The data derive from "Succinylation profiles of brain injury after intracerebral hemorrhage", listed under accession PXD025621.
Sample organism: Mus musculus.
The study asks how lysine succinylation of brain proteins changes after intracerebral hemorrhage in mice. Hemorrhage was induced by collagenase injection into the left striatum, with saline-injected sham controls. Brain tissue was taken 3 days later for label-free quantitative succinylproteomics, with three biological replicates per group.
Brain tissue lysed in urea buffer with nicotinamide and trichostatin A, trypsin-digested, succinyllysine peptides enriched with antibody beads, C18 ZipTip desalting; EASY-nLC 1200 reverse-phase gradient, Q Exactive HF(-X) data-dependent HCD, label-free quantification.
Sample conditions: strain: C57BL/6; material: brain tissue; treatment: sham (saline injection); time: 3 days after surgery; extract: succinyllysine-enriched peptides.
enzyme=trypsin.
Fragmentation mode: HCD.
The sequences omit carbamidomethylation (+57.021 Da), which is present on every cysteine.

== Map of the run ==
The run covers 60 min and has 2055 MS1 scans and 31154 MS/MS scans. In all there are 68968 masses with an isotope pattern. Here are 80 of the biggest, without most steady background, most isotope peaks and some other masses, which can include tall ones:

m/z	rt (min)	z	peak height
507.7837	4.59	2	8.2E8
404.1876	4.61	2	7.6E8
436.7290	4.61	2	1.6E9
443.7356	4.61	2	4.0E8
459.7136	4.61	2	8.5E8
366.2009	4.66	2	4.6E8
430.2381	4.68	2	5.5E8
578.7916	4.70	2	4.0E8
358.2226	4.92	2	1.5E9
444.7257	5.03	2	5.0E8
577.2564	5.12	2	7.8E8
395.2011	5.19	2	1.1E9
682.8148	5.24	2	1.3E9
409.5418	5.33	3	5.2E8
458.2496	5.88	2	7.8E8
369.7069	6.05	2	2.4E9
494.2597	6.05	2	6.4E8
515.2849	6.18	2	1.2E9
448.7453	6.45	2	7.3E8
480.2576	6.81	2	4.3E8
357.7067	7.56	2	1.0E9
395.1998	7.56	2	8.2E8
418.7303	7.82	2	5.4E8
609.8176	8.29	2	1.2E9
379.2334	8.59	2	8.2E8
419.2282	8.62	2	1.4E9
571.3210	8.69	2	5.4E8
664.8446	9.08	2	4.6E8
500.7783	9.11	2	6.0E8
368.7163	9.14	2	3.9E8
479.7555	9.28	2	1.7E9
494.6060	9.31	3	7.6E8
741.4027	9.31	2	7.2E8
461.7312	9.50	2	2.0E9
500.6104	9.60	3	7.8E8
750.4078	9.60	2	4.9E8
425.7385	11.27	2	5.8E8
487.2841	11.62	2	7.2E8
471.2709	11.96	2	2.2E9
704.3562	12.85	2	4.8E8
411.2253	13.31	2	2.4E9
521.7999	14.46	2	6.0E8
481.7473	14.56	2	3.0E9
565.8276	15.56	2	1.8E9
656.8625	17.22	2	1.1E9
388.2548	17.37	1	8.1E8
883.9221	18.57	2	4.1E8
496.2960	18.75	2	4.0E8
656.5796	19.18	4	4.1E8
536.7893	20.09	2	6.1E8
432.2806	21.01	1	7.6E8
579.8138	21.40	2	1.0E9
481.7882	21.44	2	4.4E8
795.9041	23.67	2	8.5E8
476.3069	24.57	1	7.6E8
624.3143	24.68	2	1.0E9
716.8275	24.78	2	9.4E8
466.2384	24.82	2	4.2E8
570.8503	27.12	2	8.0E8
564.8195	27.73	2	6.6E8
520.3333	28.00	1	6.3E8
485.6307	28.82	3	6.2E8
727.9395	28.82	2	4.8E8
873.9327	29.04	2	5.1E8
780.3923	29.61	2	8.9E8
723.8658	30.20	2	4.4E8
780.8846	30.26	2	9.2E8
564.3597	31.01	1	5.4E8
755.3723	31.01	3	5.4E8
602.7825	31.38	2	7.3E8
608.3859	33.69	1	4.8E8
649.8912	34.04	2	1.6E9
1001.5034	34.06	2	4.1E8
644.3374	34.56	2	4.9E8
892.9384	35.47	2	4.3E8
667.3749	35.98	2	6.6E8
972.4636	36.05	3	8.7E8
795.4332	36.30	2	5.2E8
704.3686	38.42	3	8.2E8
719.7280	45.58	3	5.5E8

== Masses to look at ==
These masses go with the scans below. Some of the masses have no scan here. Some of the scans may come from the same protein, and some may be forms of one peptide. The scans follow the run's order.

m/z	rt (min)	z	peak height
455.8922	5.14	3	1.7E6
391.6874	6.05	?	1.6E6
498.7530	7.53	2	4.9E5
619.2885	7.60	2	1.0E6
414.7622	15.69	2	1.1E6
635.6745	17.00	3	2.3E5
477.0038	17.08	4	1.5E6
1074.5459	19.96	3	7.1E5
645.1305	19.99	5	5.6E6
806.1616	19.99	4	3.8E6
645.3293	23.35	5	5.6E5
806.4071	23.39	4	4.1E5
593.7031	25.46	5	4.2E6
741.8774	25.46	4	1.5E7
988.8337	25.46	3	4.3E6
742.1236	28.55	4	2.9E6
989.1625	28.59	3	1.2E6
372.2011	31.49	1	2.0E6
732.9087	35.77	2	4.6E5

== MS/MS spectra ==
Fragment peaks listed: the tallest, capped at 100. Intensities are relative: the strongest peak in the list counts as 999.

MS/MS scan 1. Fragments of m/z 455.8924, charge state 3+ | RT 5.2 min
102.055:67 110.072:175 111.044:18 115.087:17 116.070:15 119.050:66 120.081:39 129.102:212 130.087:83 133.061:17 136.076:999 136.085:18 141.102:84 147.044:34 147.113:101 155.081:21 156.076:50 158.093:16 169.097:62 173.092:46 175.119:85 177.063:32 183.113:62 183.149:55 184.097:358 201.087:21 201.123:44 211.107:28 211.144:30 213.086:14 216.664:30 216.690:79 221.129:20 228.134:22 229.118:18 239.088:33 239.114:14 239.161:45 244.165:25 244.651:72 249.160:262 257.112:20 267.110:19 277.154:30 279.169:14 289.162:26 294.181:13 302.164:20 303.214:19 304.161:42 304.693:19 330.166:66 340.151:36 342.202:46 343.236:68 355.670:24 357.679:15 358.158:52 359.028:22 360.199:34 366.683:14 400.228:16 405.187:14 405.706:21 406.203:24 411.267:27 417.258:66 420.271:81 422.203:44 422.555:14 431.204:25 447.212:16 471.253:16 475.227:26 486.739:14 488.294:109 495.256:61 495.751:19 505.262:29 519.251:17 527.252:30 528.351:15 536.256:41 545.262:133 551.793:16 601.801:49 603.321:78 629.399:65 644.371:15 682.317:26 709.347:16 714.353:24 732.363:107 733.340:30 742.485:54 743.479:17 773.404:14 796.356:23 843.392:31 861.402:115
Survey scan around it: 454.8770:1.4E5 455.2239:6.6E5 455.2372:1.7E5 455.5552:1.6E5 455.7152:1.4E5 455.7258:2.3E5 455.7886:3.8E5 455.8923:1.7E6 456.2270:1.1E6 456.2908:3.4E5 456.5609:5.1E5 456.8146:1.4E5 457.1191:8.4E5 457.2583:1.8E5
Sequences that fit: {"YLK(+100.02)EEDANRK": "very strong, 99%"}
From: Cell adhesion molecule 2 (Cadm2, Q8BLQ9)
Explained peaks: [(136.076, "imm. Y"), (249.160, "a2"), (129.102, "y1-H2O"), (545.262, "y8++"), (861.402, "y7"), (488.294, "y4"), (732.363, "y6"), (147.113, "y1"), (130.087, "y1-NH3"), (603.321, "y5"), (244.651, "y4++"), (102.055, "imm. E"), (330.166, "int. K(+100.02)E-CO"), (417.258, "y3"), (358.158, "int. K(+100.02)E"), (601.801, "y9++"), (342.202, "int. LK(+100.02)"), (422.203, "y7-H2O++"), (536.256, "y8-H2O++"), (340.151, "int. K(+100.02)E-H2O"), (843.392, "y7-H2O"), (277.154, "b2"), (505.262, "b3"), (431.204, "y7++"), (714.353, "y6-H2O"), (302.164, "y5++"), (303.214, "y2"), (400.228, "y3-NH3"), (357.679, "y6-H2O++"), (366.683, "y6++")]

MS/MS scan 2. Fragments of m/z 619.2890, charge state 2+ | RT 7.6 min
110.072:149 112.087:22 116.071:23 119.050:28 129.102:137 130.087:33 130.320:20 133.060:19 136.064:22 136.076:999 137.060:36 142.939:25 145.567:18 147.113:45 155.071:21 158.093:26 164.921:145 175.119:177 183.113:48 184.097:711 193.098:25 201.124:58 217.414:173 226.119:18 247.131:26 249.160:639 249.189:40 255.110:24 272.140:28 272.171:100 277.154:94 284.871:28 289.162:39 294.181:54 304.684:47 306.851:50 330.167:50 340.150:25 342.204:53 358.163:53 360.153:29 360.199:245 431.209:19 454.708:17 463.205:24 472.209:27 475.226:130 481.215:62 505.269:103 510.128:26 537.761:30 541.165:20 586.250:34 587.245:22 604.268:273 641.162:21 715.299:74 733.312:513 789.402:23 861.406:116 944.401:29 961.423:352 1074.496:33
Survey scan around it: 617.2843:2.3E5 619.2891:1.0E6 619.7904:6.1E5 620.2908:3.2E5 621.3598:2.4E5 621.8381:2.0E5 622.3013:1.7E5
Against scan 1, this peptide measures about 128.09 Da lighter. Shared peaks include scan 1's b2 and b3. Shifted by that mass: scan 1's y2 to 175.119 (y1 here), y3 to 289.162 (y2 here), y4 to 360.199 (y3 here), y5 to 475.226 (y4 here), y6 to 604.268 (y5 here).
Sequences that fit: {"YLK(+100.02)EEDANR": "very strong, 99%"}
From: Cell adhesion molecule 2 (Cadm2, Q8BLQ9)
Explained peaks: [(136.076, "imm. Y"), (249.160, "a2"), (733.312, "y6"), (961.423, "y7"), (604.268, "y5"), (360.199, "y3"), (175.119, "y1"), (475.226, "y4"), (505.269, "b3"), (277.154, "b2"), (715.299, "y6-H2O"), (481.215, "y7++"), (358.163, "int. K(+100.02)E"), (342.204, "int. LK(+100.02)"), (330.167, "int. K(+100.02)E-CO"), (289.162, "y2"), (537.761, "y8++"), (944.401, "y7-NH3"), (472.209, "y7-H2O++"), (158.093, "y1-NH3"), (340.150, "int. K(+100.02)E-H2O"), (112.087, "imm. R-NH3"), (587.245, "y5-NH3")]

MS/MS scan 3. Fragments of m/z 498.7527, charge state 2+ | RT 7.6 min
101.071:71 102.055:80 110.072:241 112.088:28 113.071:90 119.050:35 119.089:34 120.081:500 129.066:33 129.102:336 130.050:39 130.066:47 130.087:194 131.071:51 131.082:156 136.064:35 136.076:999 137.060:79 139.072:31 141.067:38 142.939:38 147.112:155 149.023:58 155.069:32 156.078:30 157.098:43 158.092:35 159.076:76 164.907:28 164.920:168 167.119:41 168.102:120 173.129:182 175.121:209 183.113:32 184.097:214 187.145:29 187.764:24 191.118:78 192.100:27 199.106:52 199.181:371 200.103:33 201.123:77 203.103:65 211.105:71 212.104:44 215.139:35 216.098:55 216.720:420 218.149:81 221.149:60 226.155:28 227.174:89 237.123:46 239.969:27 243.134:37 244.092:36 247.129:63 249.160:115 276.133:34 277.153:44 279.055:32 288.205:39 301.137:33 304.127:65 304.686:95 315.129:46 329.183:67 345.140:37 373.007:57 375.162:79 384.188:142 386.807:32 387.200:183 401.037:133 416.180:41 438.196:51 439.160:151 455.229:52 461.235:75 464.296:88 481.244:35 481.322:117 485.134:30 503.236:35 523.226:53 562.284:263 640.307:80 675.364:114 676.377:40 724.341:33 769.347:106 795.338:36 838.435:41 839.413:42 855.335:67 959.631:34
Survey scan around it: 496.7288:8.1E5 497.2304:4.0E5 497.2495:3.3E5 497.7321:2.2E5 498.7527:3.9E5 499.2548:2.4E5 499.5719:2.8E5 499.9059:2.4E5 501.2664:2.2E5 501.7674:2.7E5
Sequences that fit: {"GTYLTNEAK": "strong, 90%"}
From: Cell adhesion molecule 2 (Cadm2, Q8BLQ9)
Explained peaks: [(136.076, "imm. Y"), (129.102, "y1-H2O"), (562.284, "y5"), (130.087, "y1-NH3"), (131.082, "a2"), (147.112, "y1"), (675.364, "y6"), (218.149, "y2"), (102.055, "imm. E"), (201.123, "y2-NH3"), (159.076, "b2"), (461.235, "y4"), (329.183, "y3-H2O"), (304.127, "b3-H2O"), (315.129, "int. NEA"), (838.435, "y7"), (141.067, "b2-H2O"), (345.140, "int. TNE")]

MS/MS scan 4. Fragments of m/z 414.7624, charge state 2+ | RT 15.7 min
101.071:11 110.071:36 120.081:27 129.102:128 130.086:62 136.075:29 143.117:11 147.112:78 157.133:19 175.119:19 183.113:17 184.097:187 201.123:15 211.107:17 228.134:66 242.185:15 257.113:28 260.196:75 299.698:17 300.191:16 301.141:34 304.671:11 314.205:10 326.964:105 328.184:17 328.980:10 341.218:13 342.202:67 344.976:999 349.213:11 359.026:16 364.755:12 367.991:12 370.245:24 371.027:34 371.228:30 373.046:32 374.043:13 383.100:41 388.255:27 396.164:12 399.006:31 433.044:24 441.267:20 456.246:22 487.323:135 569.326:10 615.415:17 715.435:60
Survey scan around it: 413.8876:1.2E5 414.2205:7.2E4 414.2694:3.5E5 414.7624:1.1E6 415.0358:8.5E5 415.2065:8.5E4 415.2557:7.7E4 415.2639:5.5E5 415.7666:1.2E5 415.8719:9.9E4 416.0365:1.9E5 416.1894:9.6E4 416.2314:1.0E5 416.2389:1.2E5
Sequences that fit: {"VELVQLK": "moderate, 75%"}
From: cGMP-dependent protein kinase 1 (Prkg1, P0C605), if the peptide is right
Explained peaks: [(487.323, "y4"), (129.102, "y1-H2O"), (147.112, "y1"), (260.196, "y2"), (342.202, "b3"), (130.086, "y1-NH3"), (371.228, "y3-NH3"), (388.255, "y3"), (370.245, "y3-H2O"), (441.267, "b4"), (211.107, "b2-H2O"), (242.185, "y2-H2O"), (201.123, "a2"), (341.218, "int. LVQ"), (101.071, "imm. Q"), (314.205, "a3"), (569.326, "b5")]

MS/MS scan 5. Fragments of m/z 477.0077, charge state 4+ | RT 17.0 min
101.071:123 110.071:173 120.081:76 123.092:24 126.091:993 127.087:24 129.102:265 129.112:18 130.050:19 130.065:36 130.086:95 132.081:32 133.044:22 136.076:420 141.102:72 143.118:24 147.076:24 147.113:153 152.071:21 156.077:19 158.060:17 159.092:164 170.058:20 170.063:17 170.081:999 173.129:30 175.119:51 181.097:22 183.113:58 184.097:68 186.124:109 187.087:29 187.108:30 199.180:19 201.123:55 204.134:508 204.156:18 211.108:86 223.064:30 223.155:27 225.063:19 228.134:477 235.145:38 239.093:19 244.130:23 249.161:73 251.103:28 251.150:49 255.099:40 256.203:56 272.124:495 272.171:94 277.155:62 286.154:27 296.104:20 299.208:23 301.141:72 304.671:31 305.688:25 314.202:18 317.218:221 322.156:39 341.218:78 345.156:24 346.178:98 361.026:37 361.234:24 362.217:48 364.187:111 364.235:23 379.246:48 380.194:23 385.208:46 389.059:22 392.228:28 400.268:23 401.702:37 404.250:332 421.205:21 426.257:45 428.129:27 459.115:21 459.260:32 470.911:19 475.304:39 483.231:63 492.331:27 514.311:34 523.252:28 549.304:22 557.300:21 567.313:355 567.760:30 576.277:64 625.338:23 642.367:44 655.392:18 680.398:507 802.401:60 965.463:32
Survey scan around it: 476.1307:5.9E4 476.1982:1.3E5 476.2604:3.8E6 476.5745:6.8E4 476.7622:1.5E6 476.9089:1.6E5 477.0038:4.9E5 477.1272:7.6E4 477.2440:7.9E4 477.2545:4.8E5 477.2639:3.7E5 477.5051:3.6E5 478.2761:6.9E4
Sequences that fit: {"KLHIYVWYCQNKPR": "strong, 90%"}
From: Kalirin (Kalrn, A2CG49)
Explained peaks: [(136.076, "imm. Y"), (110.071, "imm. H"), (159.092, "imm. W"), (101.071, "imm. Q"), (272.171, "y2"), (576.277, "y8++"), (483.231, "y7++"), (802.401, "y6"), (175.119, "y1"), (379.246, "b3"), (362.217, "b3-NH3"), (642.367, "y5"), (475.304, "b4-NH3"), (401.702, "y6++"), (514.311, "y4"), (965.463, "y7"), (567.760, "y8-NH3++"), (492.331, "b4"), (361.234, "b3-H2O"), (127.087, "b3+++"), (625.338, "y5-NH3"), (400.268, "y3"), (133.044, "imm. C(cam)"), (655.392, "b5"), (129.112, "imm. R")]

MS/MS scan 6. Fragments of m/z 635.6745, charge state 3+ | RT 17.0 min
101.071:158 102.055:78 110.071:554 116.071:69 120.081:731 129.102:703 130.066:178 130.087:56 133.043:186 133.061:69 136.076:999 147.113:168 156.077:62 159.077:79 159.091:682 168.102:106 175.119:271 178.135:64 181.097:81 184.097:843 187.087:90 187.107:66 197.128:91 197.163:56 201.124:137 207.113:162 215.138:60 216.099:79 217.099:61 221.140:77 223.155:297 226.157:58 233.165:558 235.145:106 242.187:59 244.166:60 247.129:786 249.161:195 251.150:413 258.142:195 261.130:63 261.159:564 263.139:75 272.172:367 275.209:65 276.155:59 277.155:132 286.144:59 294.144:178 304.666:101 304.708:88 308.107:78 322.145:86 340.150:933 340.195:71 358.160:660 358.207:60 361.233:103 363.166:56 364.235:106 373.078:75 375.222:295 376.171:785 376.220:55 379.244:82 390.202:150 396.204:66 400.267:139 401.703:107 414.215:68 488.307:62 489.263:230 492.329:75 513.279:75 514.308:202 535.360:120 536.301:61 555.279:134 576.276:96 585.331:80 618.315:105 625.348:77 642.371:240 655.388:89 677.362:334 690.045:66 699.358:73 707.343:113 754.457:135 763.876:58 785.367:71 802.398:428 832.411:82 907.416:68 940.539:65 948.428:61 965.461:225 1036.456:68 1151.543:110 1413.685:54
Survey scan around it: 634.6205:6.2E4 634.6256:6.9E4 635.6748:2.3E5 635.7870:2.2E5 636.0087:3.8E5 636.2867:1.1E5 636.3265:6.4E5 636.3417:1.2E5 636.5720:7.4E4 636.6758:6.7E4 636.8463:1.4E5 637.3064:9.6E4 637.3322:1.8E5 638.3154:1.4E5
Same neutral mass as scan 5, in a different charge state and at about the same time. Shared peaks include that scan's y2, y3, y4, y5, y6, y6++, y7 and y8++.
Sequences that fit: {"KLHIYVWYCQNKPR": "strong, 90%"}
From: Kalirin (Kalrn, A2CG49)
Explained peaks: [(136.076, "imm. Y"), (159.091, "imm. W"), (110.071, "imm. H"), (802.398, "y6"), (272.172, "y2"), (175.119, "y1"), (642.371, "y5"), (965.461, "y7"), (514.308, "y4"), (133.043, "imm. C(cam)"), (101.071, "imm. Q"), (400.267, "y3"), (754.457, "b6"), (555.279, "y12+++"), (707.343, "y10++"), (1151.543, "y8"), (401.703, "y6++"), (364.235, "int. LHI"), (361.233, "b3-H2O"), (576.276, "y8++"), (655.388, "b5"), (379.244, "b3"), (832.411, "y12++"), (625.348, "y5-NH3"), (492.329, "b4"), (513.279, "int. HIYV"), (785.367, "y6-NH3"), (340.195, "int. NKP"), (414.215, "int. HIY"), (940.539, "b7"), (948.428, "y7-NH3"), (242.187, "b2"), (763.876, "y11++"), (376.220, "int. IYV"), (1413.685, "y10")]

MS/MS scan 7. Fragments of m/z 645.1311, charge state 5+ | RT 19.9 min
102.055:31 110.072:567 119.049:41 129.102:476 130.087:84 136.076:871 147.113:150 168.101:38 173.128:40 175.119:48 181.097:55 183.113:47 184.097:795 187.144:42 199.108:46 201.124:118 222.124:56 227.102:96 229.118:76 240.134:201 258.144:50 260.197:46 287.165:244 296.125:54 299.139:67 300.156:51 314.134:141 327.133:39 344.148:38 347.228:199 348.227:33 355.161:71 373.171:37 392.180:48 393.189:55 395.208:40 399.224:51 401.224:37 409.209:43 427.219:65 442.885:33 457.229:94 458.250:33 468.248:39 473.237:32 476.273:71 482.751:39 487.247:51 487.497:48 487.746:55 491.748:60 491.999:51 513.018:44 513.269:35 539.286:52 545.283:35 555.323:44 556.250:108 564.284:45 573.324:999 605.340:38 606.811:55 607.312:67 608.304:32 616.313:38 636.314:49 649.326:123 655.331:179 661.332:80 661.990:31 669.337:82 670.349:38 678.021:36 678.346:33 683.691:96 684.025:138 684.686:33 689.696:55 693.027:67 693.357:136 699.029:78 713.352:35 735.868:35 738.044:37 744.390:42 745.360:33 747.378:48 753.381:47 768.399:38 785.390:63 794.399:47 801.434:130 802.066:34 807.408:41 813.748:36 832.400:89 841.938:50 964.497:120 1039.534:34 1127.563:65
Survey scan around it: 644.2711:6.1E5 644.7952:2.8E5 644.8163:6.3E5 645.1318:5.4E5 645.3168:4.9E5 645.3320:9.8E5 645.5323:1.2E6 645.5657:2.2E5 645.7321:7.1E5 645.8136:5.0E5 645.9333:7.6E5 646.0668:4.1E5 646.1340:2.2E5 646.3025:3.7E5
Sequences that fit: {"EKDLALHQTGHNSGVIHSGIYYK(+100.02)PESLK": "very strong, 99%"}
From: L-2-hydroxyglutarate dehydrogenase, mitochondrial (L2hgdh, Q91YP0)
Explained peaks: [(573.324, "y5"), (136.076, "imm. Y"), (110.072, "imm. H"), (129.102, "y1-H2O"), (287.165, "y5++"), (240.134, "b2-H2O"), (347.228, "y3"), (147.113, "y1"), (314.134, "int. PES"), (801.434, "y6"), (964.497, "y7"), (201.124, "int. SL"), (227.102, "int. PE"), (130.087, "y1-NH3"), (661.332, "b19+++"), (699.029, "b20+++"), (229.118, "int. DL"), (476.273, "y4"), (355.161, "b3-H2O"), (299.139, "int. YY-CO"), (607.312, "b11-H2O++ iso1"), (427.219, "int. PESL"), (1127.563, "y8"), (785.390, "b15-H2O++"), (606.811, "b11-H2O++"), (296.125, "int. PES-H2O"), (539.286, "b5-H2O"), (300.156, "int. DLA"), (258.144, "b2"), (841.938, "b16-H2O++"), (392.180, "int. YK(+100.02)"), (753.381, "b21+++"), (794.399, "b15++"), (183.113, "int. SL-H2O"), (260.197, "y2"), (199.108, "int. PE-CO"), (564.284, "y8++"), (173.128, "int. SL-CO"), (468.248, "b8++"), (327.133, "int. YY"), (482.751, "y7++"), (401.224, "y6++"), (373.171, "b3"), (102.055, "a1")]

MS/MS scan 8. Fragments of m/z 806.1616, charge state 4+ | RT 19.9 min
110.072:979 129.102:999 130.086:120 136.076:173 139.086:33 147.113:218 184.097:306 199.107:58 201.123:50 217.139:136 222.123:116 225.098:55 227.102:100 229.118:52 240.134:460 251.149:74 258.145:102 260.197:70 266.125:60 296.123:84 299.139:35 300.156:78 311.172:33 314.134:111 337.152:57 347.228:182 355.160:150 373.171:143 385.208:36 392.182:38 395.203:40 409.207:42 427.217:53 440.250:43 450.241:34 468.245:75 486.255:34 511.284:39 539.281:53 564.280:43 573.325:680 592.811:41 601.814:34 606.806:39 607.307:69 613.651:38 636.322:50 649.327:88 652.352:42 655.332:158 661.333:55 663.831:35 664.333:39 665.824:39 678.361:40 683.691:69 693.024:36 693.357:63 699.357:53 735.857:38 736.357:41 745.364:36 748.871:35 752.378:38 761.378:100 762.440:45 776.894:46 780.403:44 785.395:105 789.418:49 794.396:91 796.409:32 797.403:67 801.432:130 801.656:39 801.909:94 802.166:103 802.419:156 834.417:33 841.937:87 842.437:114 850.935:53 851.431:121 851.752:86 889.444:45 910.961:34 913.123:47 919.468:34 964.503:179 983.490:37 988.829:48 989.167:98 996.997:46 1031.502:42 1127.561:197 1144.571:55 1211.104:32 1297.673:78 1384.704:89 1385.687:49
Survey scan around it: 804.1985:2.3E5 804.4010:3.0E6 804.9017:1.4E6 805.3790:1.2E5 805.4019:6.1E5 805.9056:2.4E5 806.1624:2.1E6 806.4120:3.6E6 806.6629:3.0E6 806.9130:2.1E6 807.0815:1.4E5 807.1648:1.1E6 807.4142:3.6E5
The same neutral mass as scan 7, in a different charge state and at about the same time. Shared peaks include scan 7's y1, y2, y3, y5, y6, y7, y8 and y8++.
Sequences that fit: {"EKDLALHQTGHNSGVIHSGIYYK(+100.02)PESLK": "very strong, 99%"}
From: L-2-hydroxyglutarate dehydrogenase, mitochondrial (L2hgdh, Q91YP0)
Explained peaks: [(129.102, "y1-H2O"), (110.072, "imm. H"), (573.325, "y5"), (240.134, "b2-H2O"), (147.113, "y1"), (1127.561, "y8"), (347.228, "y3"), (964.503, "y7"), (136.076, "imm. Y"), (802.419, "precursor-NH3++++ iso2"), (355.160, "b3-H2O"), (373.171, "b3"), (801.432, "y6"), (851.431, "y22+++"), (130.086, "y1-NH3"), (842.437, "b16-NH3++"), (314.134, "int. PES"), (785.395, "b15-H2O++"), (802.166, "precursor-NH3++++ iso1"), (258.145, "b2"), (227.102, "int. PE"), (761.378, "y12++"), (989.167, "y26+++ iso1"), (801.909, "precursor-NH3++++"), (794.396, "b15++"), (1384.704, "y11"), (649.327, "y10++"), (841.937, "b16-H2O++"), (296.123, "int. PES-H2O"), (1297.673, "y10"), (300.156, "int. DLA"), (468.245, "b8++"), (251.149, "int. LH"), (260.197, "y2"), (607.307, "b11-NH3++"), (266.125, "int. HQ"), (199.107, "int. PE-CO"), (661.333, "b19+++"), (225.098, "int. HS"), (427.217, "int. PESL"), (539.281, "b5-H2O"), (850.935, "b16++"), (229.118, "int. DL"), (201.123, "int. SL"), (789.418, "b7-H2O"), (988.829, "y26+++"), (564.280, "y8++"), (736.357, "b14-NH3++"), (395.203, "int. IHSG"), (606.806, "b11-H2O++"), (664.333, "b12-NH3++"), (801.656, "precursor-H2O++++"), (752.378, "y12-H2O++"), (392.182, "int. YK(+100.02)"), (735.857, "b14-H2O++"), (663.831, "b12-H2O++"), (919.468, "b17++"), (486.255, "b4"), (910.961, "b17-NH3++"), (1211.104, "b22++")]

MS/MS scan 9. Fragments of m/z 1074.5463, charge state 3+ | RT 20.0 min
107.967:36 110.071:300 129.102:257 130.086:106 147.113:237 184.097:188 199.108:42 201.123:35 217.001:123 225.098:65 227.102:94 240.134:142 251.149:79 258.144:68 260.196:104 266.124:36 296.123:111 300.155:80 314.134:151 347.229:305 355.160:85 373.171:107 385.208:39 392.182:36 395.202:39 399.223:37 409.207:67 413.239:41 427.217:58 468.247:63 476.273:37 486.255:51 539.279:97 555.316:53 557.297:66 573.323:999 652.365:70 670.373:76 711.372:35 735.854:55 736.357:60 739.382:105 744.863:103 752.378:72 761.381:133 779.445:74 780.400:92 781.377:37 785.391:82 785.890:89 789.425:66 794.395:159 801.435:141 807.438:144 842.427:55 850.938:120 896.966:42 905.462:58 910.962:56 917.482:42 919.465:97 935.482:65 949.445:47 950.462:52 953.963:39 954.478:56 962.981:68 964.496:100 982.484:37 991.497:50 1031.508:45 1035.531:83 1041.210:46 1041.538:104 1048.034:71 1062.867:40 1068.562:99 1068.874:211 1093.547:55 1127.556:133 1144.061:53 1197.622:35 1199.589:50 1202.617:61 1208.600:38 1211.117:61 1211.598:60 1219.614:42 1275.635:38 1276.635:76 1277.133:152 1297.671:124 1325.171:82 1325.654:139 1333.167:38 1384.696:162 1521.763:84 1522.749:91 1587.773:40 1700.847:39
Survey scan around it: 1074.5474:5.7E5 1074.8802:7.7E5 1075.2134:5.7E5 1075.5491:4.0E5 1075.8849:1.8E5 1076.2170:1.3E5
Same neutral mass as scan 8, in a different charge state and at about the same time. The peaks in common include scan 8's y3, y5, y6, y7, y8, y10, y11 and y12++.
Sequences that fit: {"EKDLALHQTGHNSGVIHSGIYYK(+100.02)PESLK": "very strong, 99%"}
From: L-2-hydroxyglutarate dehydrogenase, mitochondrial (L2hgdh, Q91YP0)
Explained peaks: [(573.323, "y5"), (347.229, "y3"), (110.071, "imm. H"), (129.102, "y1-H2O"), (147.113, "y1"), (1068.874, "precursor-NH3+++"), (1384.696, "y11"), (794.395, "b15++"), (1277.133, "y22++ iso1"), (314.134, "int. PES"), (807.438, "b7"), (240.134, "b2-H2O"), (801.435, "y6"), (1127.556, "y8"), (761.381, "y12++"), (1297.671, "y10"), (850.938, "b16++"), (296.123, "int. PES-H2O"), (373.171, "b3"), (130.086, "y1-NH3"), (260.196, "y2"), (744.863, "b14++"), (964.496, "y7"), (919.465, "b17++"), (539.279, "b5-H2O"), (227.102, "int. PE"), (785.890, "b15-NH3++"), (355.160, "b3-H2O"), (1521.763, "y12"), (1325.171, "b23++"), (785.391, "b15-H2O++"), (300.155, "int. DLA"), (251.149, "int. LH"), (670.373, "b6"), (1276.635, "y22++"), (779.445, "a7"), (752.378, "y12-H2O++"), (1048.034, "b20++"), (652.365, "b6-H2O"), (258.144, "b2"), (962.981, "b18++"), (789.425, "b7-H2O"), (557.297, "b5"), (225.098, "int. HS"), (935.482, "b8"), (468.247, "b8++"), (736.357, "b14-NH3++"), (427.217, "int. PESL"), (910.962, "b17-NH3++"), (954.478, "b18-NH3++"), (842.427, "b16-NH3++"), (735.854, "b14-H2O++"), (1093.547, "b10"), (1144.061, "y20++"), (555.316, "y5-H2O"), (486.255, "b4"), (991.497, "b19++"), (1199.589, "y21-NH3++"), (917.482, "b8-H2O"), (199.108, "int. PE-CO"), (413.239, "int. DLAL"), (1587.773, "b15"), (395.202, "int. IHSG"), (1700.847, "b16"), (953.963, "b18-H2O++"), (1333.167, "y23++"), (476.273, "y4"), (982.484, "b19-H2O++"), (266.124, "int. HQ"), (392.182, "int. YK(+100.02)"), (201.123, "int. SL")]

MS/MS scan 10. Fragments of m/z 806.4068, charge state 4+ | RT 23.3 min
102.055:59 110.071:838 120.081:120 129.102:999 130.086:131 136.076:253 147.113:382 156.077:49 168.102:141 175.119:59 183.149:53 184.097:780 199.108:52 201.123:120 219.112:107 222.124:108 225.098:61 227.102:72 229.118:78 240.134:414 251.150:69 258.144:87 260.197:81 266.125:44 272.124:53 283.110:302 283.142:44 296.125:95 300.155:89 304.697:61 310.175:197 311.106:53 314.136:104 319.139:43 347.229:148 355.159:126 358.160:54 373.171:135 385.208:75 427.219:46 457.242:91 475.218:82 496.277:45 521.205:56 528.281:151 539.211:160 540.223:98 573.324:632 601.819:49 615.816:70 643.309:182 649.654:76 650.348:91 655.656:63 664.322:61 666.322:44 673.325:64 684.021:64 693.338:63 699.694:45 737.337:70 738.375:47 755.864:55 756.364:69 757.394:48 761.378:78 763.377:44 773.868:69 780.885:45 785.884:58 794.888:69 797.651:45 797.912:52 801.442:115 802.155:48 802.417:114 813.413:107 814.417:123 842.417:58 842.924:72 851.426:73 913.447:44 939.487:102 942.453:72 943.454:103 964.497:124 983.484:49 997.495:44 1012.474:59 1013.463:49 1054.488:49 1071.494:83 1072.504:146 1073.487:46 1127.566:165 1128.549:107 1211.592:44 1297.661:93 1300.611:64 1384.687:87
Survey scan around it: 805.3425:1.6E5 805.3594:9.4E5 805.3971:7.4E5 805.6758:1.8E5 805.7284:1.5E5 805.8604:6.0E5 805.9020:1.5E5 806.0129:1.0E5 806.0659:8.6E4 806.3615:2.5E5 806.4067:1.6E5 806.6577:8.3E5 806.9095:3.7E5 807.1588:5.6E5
Compared with scan 7, this peptide measures about 0.98 Da heavier. Shared peaks include that scan's b3, y1, y2, y3, y5, y6, y7 and y8. Moved by the same mass, divided by the ion's charge: that scan's b15++ to 794.888.
Sequences that fit: {"EKDLALHQTGHN(+0.98)SGVIHSGIYYK(+100.02)PESLK": "moderate, 80%", "EKDLALHQ(+0.98)TGHNSGVIHSGIYYK(+100.02)PESLK": "very weak, 5%"}
From: L-2-hydroxyglutarate dehydrogenase, mitochondrial (L2hgdh, Q91YP0)
Explained peaks (best match): [(129.102, "y1-H2O"), (110.071, "imm. H"), (573.324, "y5"), (240.134, "b2-H2O"), (147.113, "y1"), (136.076, "imm. Y"), (1127.566, "y8"), (347.229, "y3"), (373.171, "b3"), (130.086, "y1-NH3"), (355.159, "b3-H2O"), (964.497, "y7"), (801.442, "y6"), (314.136, "int. PES"), (939.487, "y16++"), (296.125, "int. PES-H2O"), (1297.661, "y10"), (300.155, "int. DLA"), (1384.687, "y11"), (258.144, "b2"), (260.197, "y2"), (761.378, "y12++"), (851.426, "b16++"), (842.924, "b16-NH3++"), (615.816, "b11++"), (794.888, "b15++"), (673.325, "b12++"), (664.322, "b12-H2O++"), (102.055, "a1"), (785.884, "b15-H2O++"), (842.417, "b16-H2O++"), (802.155, "precursor-NH3++++"), (427.219, "int. PESL"), (763.377, "y20+++"), (1211.592, "b22++")]

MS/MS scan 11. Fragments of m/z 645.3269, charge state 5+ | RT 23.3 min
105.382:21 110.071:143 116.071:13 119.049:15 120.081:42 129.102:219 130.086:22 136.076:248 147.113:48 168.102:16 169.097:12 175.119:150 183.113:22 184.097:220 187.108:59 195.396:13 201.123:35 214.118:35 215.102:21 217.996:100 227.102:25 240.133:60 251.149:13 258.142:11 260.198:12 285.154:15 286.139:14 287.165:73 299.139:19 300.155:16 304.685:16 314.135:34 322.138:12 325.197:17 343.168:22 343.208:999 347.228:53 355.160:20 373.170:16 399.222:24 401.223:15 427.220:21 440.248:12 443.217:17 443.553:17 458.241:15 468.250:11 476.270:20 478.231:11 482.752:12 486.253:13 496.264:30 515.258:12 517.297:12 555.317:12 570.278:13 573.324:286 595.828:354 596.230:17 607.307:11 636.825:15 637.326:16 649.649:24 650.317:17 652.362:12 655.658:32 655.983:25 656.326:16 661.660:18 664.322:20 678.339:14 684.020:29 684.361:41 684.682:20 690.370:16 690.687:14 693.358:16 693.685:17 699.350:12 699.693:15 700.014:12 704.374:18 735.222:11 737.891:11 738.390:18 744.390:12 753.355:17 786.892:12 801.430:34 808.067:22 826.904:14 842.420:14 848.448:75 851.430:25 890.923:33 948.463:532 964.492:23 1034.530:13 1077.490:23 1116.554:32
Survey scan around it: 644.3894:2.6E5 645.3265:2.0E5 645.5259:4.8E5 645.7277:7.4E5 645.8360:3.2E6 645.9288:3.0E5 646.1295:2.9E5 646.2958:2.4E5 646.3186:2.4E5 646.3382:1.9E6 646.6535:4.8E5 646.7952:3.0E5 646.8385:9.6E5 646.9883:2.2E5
Sequences that fit: {"EKDLALHQTGHN(+0.98)SGVIHSGIYYK(+100.02)PESLK": "very weak, 35%", "EKDLALHQ(+0.98)TGHNSGVIHSGIYYK(+100.02)PESLK": "very weak, 5%"}
From: L-2-hydroxyglutarate dehydrogenase, mitochondrial (L2hgdh, Q91YP0), if the peptide is right
Explained peaks (best match): [(573.324, "y5"), (136.076, "imm. Y"), (129.102, "y1-H2O"), (110.071, "imm. H"), (287.165, "y5++"), (240.133, "b2-H2O"), (347.228, "y3"), (147.113, "y1"), (801.430, "y6"), (314.135, "int. PES"), (851.430, "b16++"), (964.492, "y7"), (808.067, "b22+++"), (130.086, "y1-NH3"), (427.220, "int. PESL"), (476.270, "y4"), (355.160, "b3-H2O"), (664.322, "b12-H2O++"), (661.660, "b19+++"), (373.170, "b3"), (300.155, "int. DLA"), (401.223, "y6++"), (842.420, "b16-H2O++"), (486.253, "b4"), (555.317, "y5-H2O"), (652.362, "b6-H2O"), (699.350, "b20+++"), (482.752, "y7++"), (260.198, "y2"), (258.142, "b2"), (468.250, "b8++"), (478.231, "b13+++"), (607.307, "b11-NH3++")]

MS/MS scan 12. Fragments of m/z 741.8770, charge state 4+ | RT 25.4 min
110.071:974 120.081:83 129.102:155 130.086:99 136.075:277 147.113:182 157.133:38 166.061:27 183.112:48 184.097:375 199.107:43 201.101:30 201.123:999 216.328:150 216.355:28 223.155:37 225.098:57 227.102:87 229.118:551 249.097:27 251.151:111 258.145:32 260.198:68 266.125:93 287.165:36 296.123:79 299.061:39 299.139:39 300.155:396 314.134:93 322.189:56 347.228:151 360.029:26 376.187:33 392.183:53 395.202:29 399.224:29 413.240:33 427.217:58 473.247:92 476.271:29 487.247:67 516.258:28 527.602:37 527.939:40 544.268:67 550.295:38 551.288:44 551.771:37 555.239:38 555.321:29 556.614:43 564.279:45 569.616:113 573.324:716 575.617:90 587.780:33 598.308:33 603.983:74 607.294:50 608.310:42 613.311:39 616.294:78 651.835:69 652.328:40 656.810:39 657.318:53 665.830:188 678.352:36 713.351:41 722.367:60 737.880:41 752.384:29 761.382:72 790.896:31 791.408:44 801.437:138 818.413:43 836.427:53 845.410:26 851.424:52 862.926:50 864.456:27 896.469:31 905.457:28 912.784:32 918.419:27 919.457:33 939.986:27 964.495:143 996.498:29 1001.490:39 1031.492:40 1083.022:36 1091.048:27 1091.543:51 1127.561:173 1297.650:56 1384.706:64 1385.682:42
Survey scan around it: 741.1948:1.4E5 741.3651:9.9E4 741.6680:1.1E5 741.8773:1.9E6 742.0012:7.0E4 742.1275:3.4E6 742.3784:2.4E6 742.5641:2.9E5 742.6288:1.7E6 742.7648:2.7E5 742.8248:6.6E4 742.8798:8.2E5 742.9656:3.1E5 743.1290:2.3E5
Relative to scan 9, this peptide measures about 257.14 Da lighter. Shared peaks include that scan's y4, y5, y6, y7, y8, y10, y11 and y12++. Shifted by that mass: scan 9's b4 to 229.118 (b2 here), b5 to 300.155 (b3 here), b6 to 413.240 (b4 here), b7 to 550.295 (b5 here), b8 to 678.352 (b6 here).
Sequences that fit: {"DLALHQTGHNSGVIHSGIYYK(+100.02)PESLK": "very strong, 99%"}
From: L-2-hydroxyglutarate dehydrogenase, mitochondrial (L2hgdh, Q91YP0)
Explained peaks: [(201.123, "a2"), (110.071, "imm. H"), (573.324, "y5"), (229.118, "b2"), (300.155, "b3"), (136.075, "imm. Y"), (665.830, "b13++"), (147.113, "y1"), (1127.561, "y8"), (129.102, "y1-H2O"), (347.228, "y3"), (964.495, "y7"), (801.437, "y6"), (251.151, "int. LH"), (130.086, "y1-NH3"), (266.125, "int. HQ"), (314.134, "int. PES"), (575.617, "b17+++"), (227.102, "int. PE"), (296.123, "int. PES-H2O"), (616.294, "b12++"), (761.382, "y12++"), (260.198, "y2"), (487.247, "b9++"), (544.268, "b10++"), (1384.706, "y11"), (722.367, "b14++"), (427.217, "int. PESL"), (225.098, "int. HS"), (322.189, "int. ALH"), (1297.650, "y10"), (836.427, "b8"), (392.183, "int. YK(+100.02)"), (657.318, "b13-NH3++"), (851.424, "y22+++"), (607.294, "b12-H2O++"), (862.926, "b17++"), (564.279, "y8++"), (556.614, "b16+++"), (818.413, "b8-H2O"), (199.107, "int. PE-CO"), (713.351, "b14-H2O++"), (527.939, "b15+++ iso1"), (613.311, "b18+++"), (550.295, "b5"), (223.155, "int. LH-CO"), (527.602, "b15+++"), (678.352, "b6"), (287.165, "y5++"), (919.457, "b18++"), (413.240, "b4"), (587.780, "b11++"), (912.784, "y24+++"), (258.145, "int. SGI"), (790.896, "b15++"), (476.271, "y4"), (752.384, "y12-H2O++"), (395.202, "int. IHSG"), (555.321, "y5-H2O"), (996.498, "y17++")]

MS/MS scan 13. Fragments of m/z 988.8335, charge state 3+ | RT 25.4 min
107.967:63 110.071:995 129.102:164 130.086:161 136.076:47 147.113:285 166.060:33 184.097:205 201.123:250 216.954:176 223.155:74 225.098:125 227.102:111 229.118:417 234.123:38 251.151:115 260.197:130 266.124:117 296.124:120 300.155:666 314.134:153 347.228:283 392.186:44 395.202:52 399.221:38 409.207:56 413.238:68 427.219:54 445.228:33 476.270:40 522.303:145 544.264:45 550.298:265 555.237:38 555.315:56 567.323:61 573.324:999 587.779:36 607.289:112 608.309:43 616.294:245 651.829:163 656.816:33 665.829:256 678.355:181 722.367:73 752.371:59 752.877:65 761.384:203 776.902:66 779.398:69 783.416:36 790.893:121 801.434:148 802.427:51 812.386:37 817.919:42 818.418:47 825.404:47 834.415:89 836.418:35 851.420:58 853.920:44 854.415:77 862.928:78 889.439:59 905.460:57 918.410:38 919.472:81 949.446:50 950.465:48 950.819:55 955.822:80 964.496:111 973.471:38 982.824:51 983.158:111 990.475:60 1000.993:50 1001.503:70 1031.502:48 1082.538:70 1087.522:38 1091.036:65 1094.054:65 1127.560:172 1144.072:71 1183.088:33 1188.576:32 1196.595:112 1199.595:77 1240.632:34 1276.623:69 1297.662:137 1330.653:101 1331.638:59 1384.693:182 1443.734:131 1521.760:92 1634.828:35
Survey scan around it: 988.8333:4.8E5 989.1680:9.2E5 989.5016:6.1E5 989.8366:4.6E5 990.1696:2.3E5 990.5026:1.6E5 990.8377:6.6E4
The same neutral mass as scan 12, in a different charge state and at about the same time. Shared peaks include scan 12's y4, y5, y6, y7, y8, y10, y11 and y12++.
Sequences that fit: {"DLALHQTGHNSGVIHSGIYYK(+100.02)PESLK": "very strong, 99%"}
From: L-2-hydroxyglutarate dehydrogenase, mitochondrial (L2hgdh, Q91YP0)
Explained peaks: [(573.324, "y5"), (110.071, "imm. H"), (300.155, "b3"), (229.118, "b2"), (147.113, "y1"), (347.228, "y3"), (550.298, "b5"), (665.829, "b13++"), (201.123, "a2"), (616.294, "b12++"), (761.384, "y12++"), (1384.693, "y11"), (678.355, "b6"), (1127.560, "y8"), (129.102, "y1-H2O"), (130.086, "y1-NH3"), (314.134, "int. PES"), (801.434, "y6"), (522.303, "a5"), (1297.662, "y10"), (1443.734, "b14"), (260.197, "y2"), (225.098, "int. HS"), (790.893, "b15++"), (296.124, "int. PES-H2O"), (266.124, "int. HQ"), (251.151, "int. LH"), (1196.595, "b21++"), (607.289, "b12-H2O++"), (227.102, "int. PE"), (964.496, "y7"), (983.158, "precursor-NH3+++"), (1330.653, "b13"), (1521.760, "y12"), (834.415, "b16++"), (919.472, "b18++"), (862.928, "b17++"), (854.415, "b17-NH3++"), (1199.595, "y21-NH3++"), (223.155, "int. LH-CO"), (722.367, "b14++"), (1144.072, "y20++"), (1082.538, "b20++"), (1001.503, "b19++ iso1"), (1276.623, "y22++"), (779.398, "b7"), (413.238, "b4"), (752.877, "y12-NH3++"), (752.371, "y12-H2O++"), (555.315, "y5-H2O"), (427.219, "int. PESL"), (395.202, "int. IHSG"), (982.824, "precursor-H2O+++"), (1000.993, "b19++"), (825.404, "b16-H2O++"), (818.418, "b8-H2O"), (136.076, "imm. Y"), (544.264, "b10++"), (853.920, "b17-H2O++"), (817.919, "y13++"), (476.270, "y4"), (973.471, "b9"), (1087.522, "b10"), (587.779, "b11++"), (783.416, "y6-H2O"), (836.418, "b8"), (1634.828, "y13"), (1240.632, "y9"), (656.816, "b13-H2O++")]

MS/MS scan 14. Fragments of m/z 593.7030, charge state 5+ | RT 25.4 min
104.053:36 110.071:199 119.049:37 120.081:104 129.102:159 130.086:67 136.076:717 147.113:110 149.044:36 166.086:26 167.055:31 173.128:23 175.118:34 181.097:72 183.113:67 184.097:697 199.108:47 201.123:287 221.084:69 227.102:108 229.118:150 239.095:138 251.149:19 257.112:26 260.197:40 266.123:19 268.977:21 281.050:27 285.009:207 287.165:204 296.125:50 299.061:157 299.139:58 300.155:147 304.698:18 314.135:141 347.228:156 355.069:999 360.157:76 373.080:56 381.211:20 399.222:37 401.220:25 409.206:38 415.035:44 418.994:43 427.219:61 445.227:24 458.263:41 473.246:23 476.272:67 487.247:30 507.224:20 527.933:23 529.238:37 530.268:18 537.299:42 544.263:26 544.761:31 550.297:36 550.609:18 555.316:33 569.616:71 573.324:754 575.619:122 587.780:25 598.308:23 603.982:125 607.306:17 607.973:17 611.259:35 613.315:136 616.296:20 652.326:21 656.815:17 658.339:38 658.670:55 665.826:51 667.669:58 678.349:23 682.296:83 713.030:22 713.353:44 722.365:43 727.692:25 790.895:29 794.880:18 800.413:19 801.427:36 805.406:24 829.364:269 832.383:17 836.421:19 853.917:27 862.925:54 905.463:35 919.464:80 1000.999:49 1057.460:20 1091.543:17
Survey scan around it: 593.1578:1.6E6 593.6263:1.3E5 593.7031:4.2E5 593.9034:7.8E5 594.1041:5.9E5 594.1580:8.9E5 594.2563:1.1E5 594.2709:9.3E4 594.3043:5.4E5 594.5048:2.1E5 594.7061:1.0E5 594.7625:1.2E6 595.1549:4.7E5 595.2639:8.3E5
The same neutral mass as scan 13, at another charge and at about the same time. Recurring here: that scan's b18++, b19++, y1, y2, y3, y4, y5 and y6.
Sequences that fit: {"DLALHQTGHNSGVIHSGIYYK(+100.02)PESLK": "very strong, 99%"}
From: L-2-hydroxyglutarate dehydrogenase, mitochondrial (L2hgdh, Q91YP0)
Explained peaks: [(573.324, "y5"), (136.076, "imm. Y"), (201.123, "a2"), (287.165, "y5++"), (110.071, "imm. H"), (129.102, "y1-H2O"), (347.228, "y3"), (229.118, "b2"), (300.155, "b3"), (314.135, "int. PES"), (613.315, "b18+++"), (575.619, "b17+++"), (147.113, "y1"), (227.102, "int. PE"), (919.464, "b18++"), (476.272, "y4"), (130.086, "y1-NH3"), (427.219, "int. PESL"), (667.669, "b19+++"), (862.925, "b17++"), (665.826, "b13++"), (296.125, "int. PES-H2O"), (1000.999, "b19++"), (199.108, "int. PE-CO"), (722.365, "b14++"), (458.263, "y4-H2O"), (260.197, "y2"), (550.297, "b5"), (801.427, "y6"), (555.316, "y5-H2O"), (544.761, "b10++ iso1"), (487.247, "b9++"), (790.895, "b15++"), (853.917, "b17-H2O++"), (544.263, "b10++"), (401.220, "y6++"), (587.780, "b11++"), (678.349, "b6"), (616.296, "b12++"), (251.149, "int. LH"), (836.421, "b8"), (266.123, "int. HQ"), (656.815, "b13-H2O++")]

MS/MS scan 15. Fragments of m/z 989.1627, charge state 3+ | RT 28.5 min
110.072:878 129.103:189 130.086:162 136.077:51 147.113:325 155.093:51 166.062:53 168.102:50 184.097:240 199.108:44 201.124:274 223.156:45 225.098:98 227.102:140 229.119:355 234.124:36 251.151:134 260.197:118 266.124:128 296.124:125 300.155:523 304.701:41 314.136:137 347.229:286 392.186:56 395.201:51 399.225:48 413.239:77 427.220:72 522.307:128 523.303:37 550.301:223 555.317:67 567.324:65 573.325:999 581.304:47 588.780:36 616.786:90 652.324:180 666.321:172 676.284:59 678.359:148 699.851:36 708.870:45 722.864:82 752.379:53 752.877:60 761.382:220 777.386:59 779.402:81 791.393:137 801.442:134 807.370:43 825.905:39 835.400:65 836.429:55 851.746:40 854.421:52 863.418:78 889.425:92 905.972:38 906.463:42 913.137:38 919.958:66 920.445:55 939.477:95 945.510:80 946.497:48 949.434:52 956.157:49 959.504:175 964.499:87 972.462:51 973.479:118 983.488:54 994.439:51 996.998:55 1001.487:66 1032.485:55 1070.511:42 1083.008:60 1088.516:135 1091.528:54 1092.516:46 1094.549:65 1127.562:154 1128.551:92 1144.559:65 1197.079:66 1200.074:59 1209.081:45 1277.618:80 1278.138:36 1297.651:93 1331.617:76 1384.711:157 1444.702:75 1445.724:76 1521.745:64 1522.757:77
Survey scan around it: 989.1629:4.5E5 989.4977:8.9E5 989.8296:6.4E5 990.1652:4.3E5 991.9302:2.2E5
Against scan 12, this peptide measures about 0.99 Da heavier. The peaks in common include that scan's y3, y5, y6, y7, y8, y10, y11 and y12++. Shifted by that mass, divided by the ion's charge: scan 12's b12++ to 616.786, b13++ to 666.321, b14++ to 722.864, b15++ to 791.393, b17++ to 863.418.
Sequences that fit: {"DLALHQTGHN(+0.98)SGVIHSGIYYK(+100.02)PESLK": "strong, 90%"}
From: L-2-hydroxyglutarate dehydrogenase, mitochondrial (L2hgdh, Q91YP0)
Explained peaks: [(573.325, "y5"), (110.072, "imm. H"), (300.155, "b3"), (229.119, "b2"), (147.113, "y1"), (347.229, "y3"), (201.124, "a2"), (550.301, "b5"), (761.382, "y12++"), (129.103, "y1-H2O"), (666.321, "b13++"), (130.086, "y1-NH3"), (1384.711, "y11"), (1127.562, "y8"), (678.359, "b6"), (227.102, "int. PE"), (791.393, "b15++"), (314.136, "int. PES"), (1088.516, "b10"), (801.442, "y6"), (251.151, "int. LH"), (266.124, "int. HQ"), (522.307, "a5"), (296.124, "int. PES-H2O"), (260.197, "y2"), (973.479, "b9"), (225.098, "int. HS"), (939.477, "y16++"), (1297.651, "y10"), (616.786, "b12++"), (964.499, "y7"), (722.864, "b14++"), (779.402, "b7"), (863.418, "b17++"), (413.239, "b4"), (1522.757, "y12 iso1"), (1331.617, "b13"), (1444.702, "b14"), (427.220, "int. PESL"), (555.317, "y5-H2O"), (919.958, "b18++"), (1001.487, "b19++"), (1197.079, "b21++"), (1144.559, "y20++"), (1521.745, "y12"), (752.877, "y12-NH3++"), (1200.074, "y21-NH3++"), (836.429, "b8"), (996.998, "y17++"), (983.488, "precursor-NH3+++"), (752.379, "y12-H2O++"), (854.421, "b17-H2O++"), (136.077, "imm. Y"), (395.201, "int. IHSG"), (946.497, "y7-H2O"), (223.156, "int. LH-CO"), (199.108, "int. PE-CO"), (1070.511, "b10-H2O"), (825.905, "b16-H2O++")]

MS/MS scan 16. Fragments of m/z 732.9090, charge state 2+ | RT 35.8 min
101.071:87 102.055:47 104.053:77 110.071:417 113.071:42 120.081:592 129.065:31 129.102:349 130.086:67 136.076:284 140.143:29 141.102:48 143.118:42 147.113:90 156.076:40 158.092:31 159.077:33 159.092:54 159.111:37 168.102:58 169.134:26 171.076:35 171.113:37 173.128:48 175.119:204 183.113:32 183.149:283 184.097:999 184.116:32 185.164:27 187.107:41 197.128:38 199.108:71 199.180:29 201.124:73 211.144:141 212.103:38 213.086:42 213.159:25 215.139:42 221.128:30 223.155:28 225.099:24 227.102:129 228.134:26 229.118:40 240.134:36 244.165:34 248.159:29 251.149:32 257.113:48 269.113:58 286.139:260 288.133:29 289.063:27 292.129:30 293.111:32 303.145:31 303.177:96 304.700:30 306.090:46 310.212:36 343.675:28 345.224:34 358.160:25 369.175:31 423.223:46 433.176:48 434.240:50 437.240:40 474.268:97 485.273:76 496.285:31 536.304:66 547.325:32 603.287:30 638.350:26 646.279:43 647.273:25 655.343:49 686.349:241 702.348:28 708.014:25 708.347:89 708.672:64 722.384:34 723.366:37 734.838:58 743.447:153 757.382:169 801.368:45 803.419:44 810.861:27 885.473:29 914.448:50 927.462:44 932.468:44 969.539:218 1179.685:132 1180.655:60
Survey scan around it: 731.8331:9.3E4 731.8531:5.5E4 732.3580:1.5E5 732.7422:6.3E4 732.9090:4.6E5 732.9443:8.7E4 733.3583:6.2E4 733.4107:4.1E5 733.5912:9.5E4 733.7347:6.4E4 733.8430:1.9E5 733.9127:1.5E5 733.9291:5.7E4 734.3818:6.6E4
Sequences that fit: {"GK(+100.02)PLPEPVLWTK": "very strong, 99%"}
From: Cell adhesion molecule 2 (Cadm2, Q8BLQ9)
Explained peaks: [(129.102, "y1-H2O"), (286.139, "b2"), (969.539, "y8"), (743.447, "y6"), (1179.685, "y10"), (147.113, "y1"), (485.273, "y8++"), (130.086, "y1-NH3"), (269.113, "b2-NH3"), (159.092, "imm. W"), (434.240, "y3"), (102.055, "imm. E"), (722.384, "b6"), (547.325, "y4"), (496.285, "b4"), (248.159, "y2")]

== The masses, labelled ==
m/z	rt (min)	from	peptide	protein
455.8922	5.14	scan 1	YLK(+100.02)EEDANRK	Cadm2
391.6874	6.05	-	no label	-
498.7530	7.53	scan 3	GTYLTNEAK	Cadm2
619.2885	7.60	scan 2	YLK(+100.02)EEDANR	Cadm2
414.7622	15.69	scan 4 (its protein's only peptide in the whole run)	VELVQLK (uncertain)	Prkg1, if the peptide is right (rests on one peptide)
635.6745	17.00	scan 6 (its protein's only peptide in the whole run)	KLHIYVWYCQNKPR	Kalrn (rests on one peptide)
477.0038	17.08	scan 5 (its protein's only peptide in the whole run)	KLHIYVWYCQNKPR	Kalrn (rests on one peptide)
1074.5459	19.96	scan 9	EKDLALHQTGHNSGVIHSGIYYK(+100.02)PESLK	L2hgdh
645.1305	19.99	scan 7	EKDLALHQTGHNSGVIHSGIYYK(+100.02)PESLK	L2hgdh
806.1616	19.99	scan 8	EKDLALHQTGHNSGVIHSGIYYK(+100.02)PESLK	L2hgdh
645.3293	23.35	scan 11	EKDLALHQTGHN(+0.98)SGVIHSGIYYK(+100.02)PESLK (only a guess)	L2hgdh, if the peptide is right
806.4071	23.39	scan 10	EKDLALHQTGHN(+0.98)SGVIHSGIYYK(+100.02)PESLK (uncertain)	L2hgdh
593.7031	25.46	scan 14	DLALHQTGHNSGVIHSGIYYK(+100.02)PESLK	L2hgdh
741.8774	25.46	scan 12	DLALHQTGHNSGVIHSGIYYK(+100.02)PESLK	L2hgdh
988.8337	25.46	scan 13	DLALHQTGHNSGVIHSGIYYK(+100.02)PESLK	L2hgdh
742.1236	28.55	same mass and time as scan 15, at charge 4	DLALHQTGHN(+0.98)SGVIHSGIYYK(+100.02)PESLK	L2hgdh
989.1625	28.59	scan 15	DLALHQTGHN(+0.98)SGVIHSGIYYK(+100.02)PESLK	L2hgdh
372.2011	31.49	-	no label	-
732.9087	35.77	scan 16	GK(+100.02)PLPEPVLWTK	Cadm2

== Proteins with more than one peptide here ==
- Scans 1, 2, 3 and 16: 4 peptides of Cell adhesion molecule 2 (Cadm2, Q8BLQ9). These scans cover residues 171-180, 252-263 and 397-405 of its 435 residues.
- Scans 7, 8, 9, 10, 12, 13, 14 and 15: 2 peptides of L-2-hydroxyglutarate dehydrogenase, mitochondrial (L2hgdh, Q91YP0). These scans cover residues 83-110 of its 464 residues. Scan 11 may belong here too.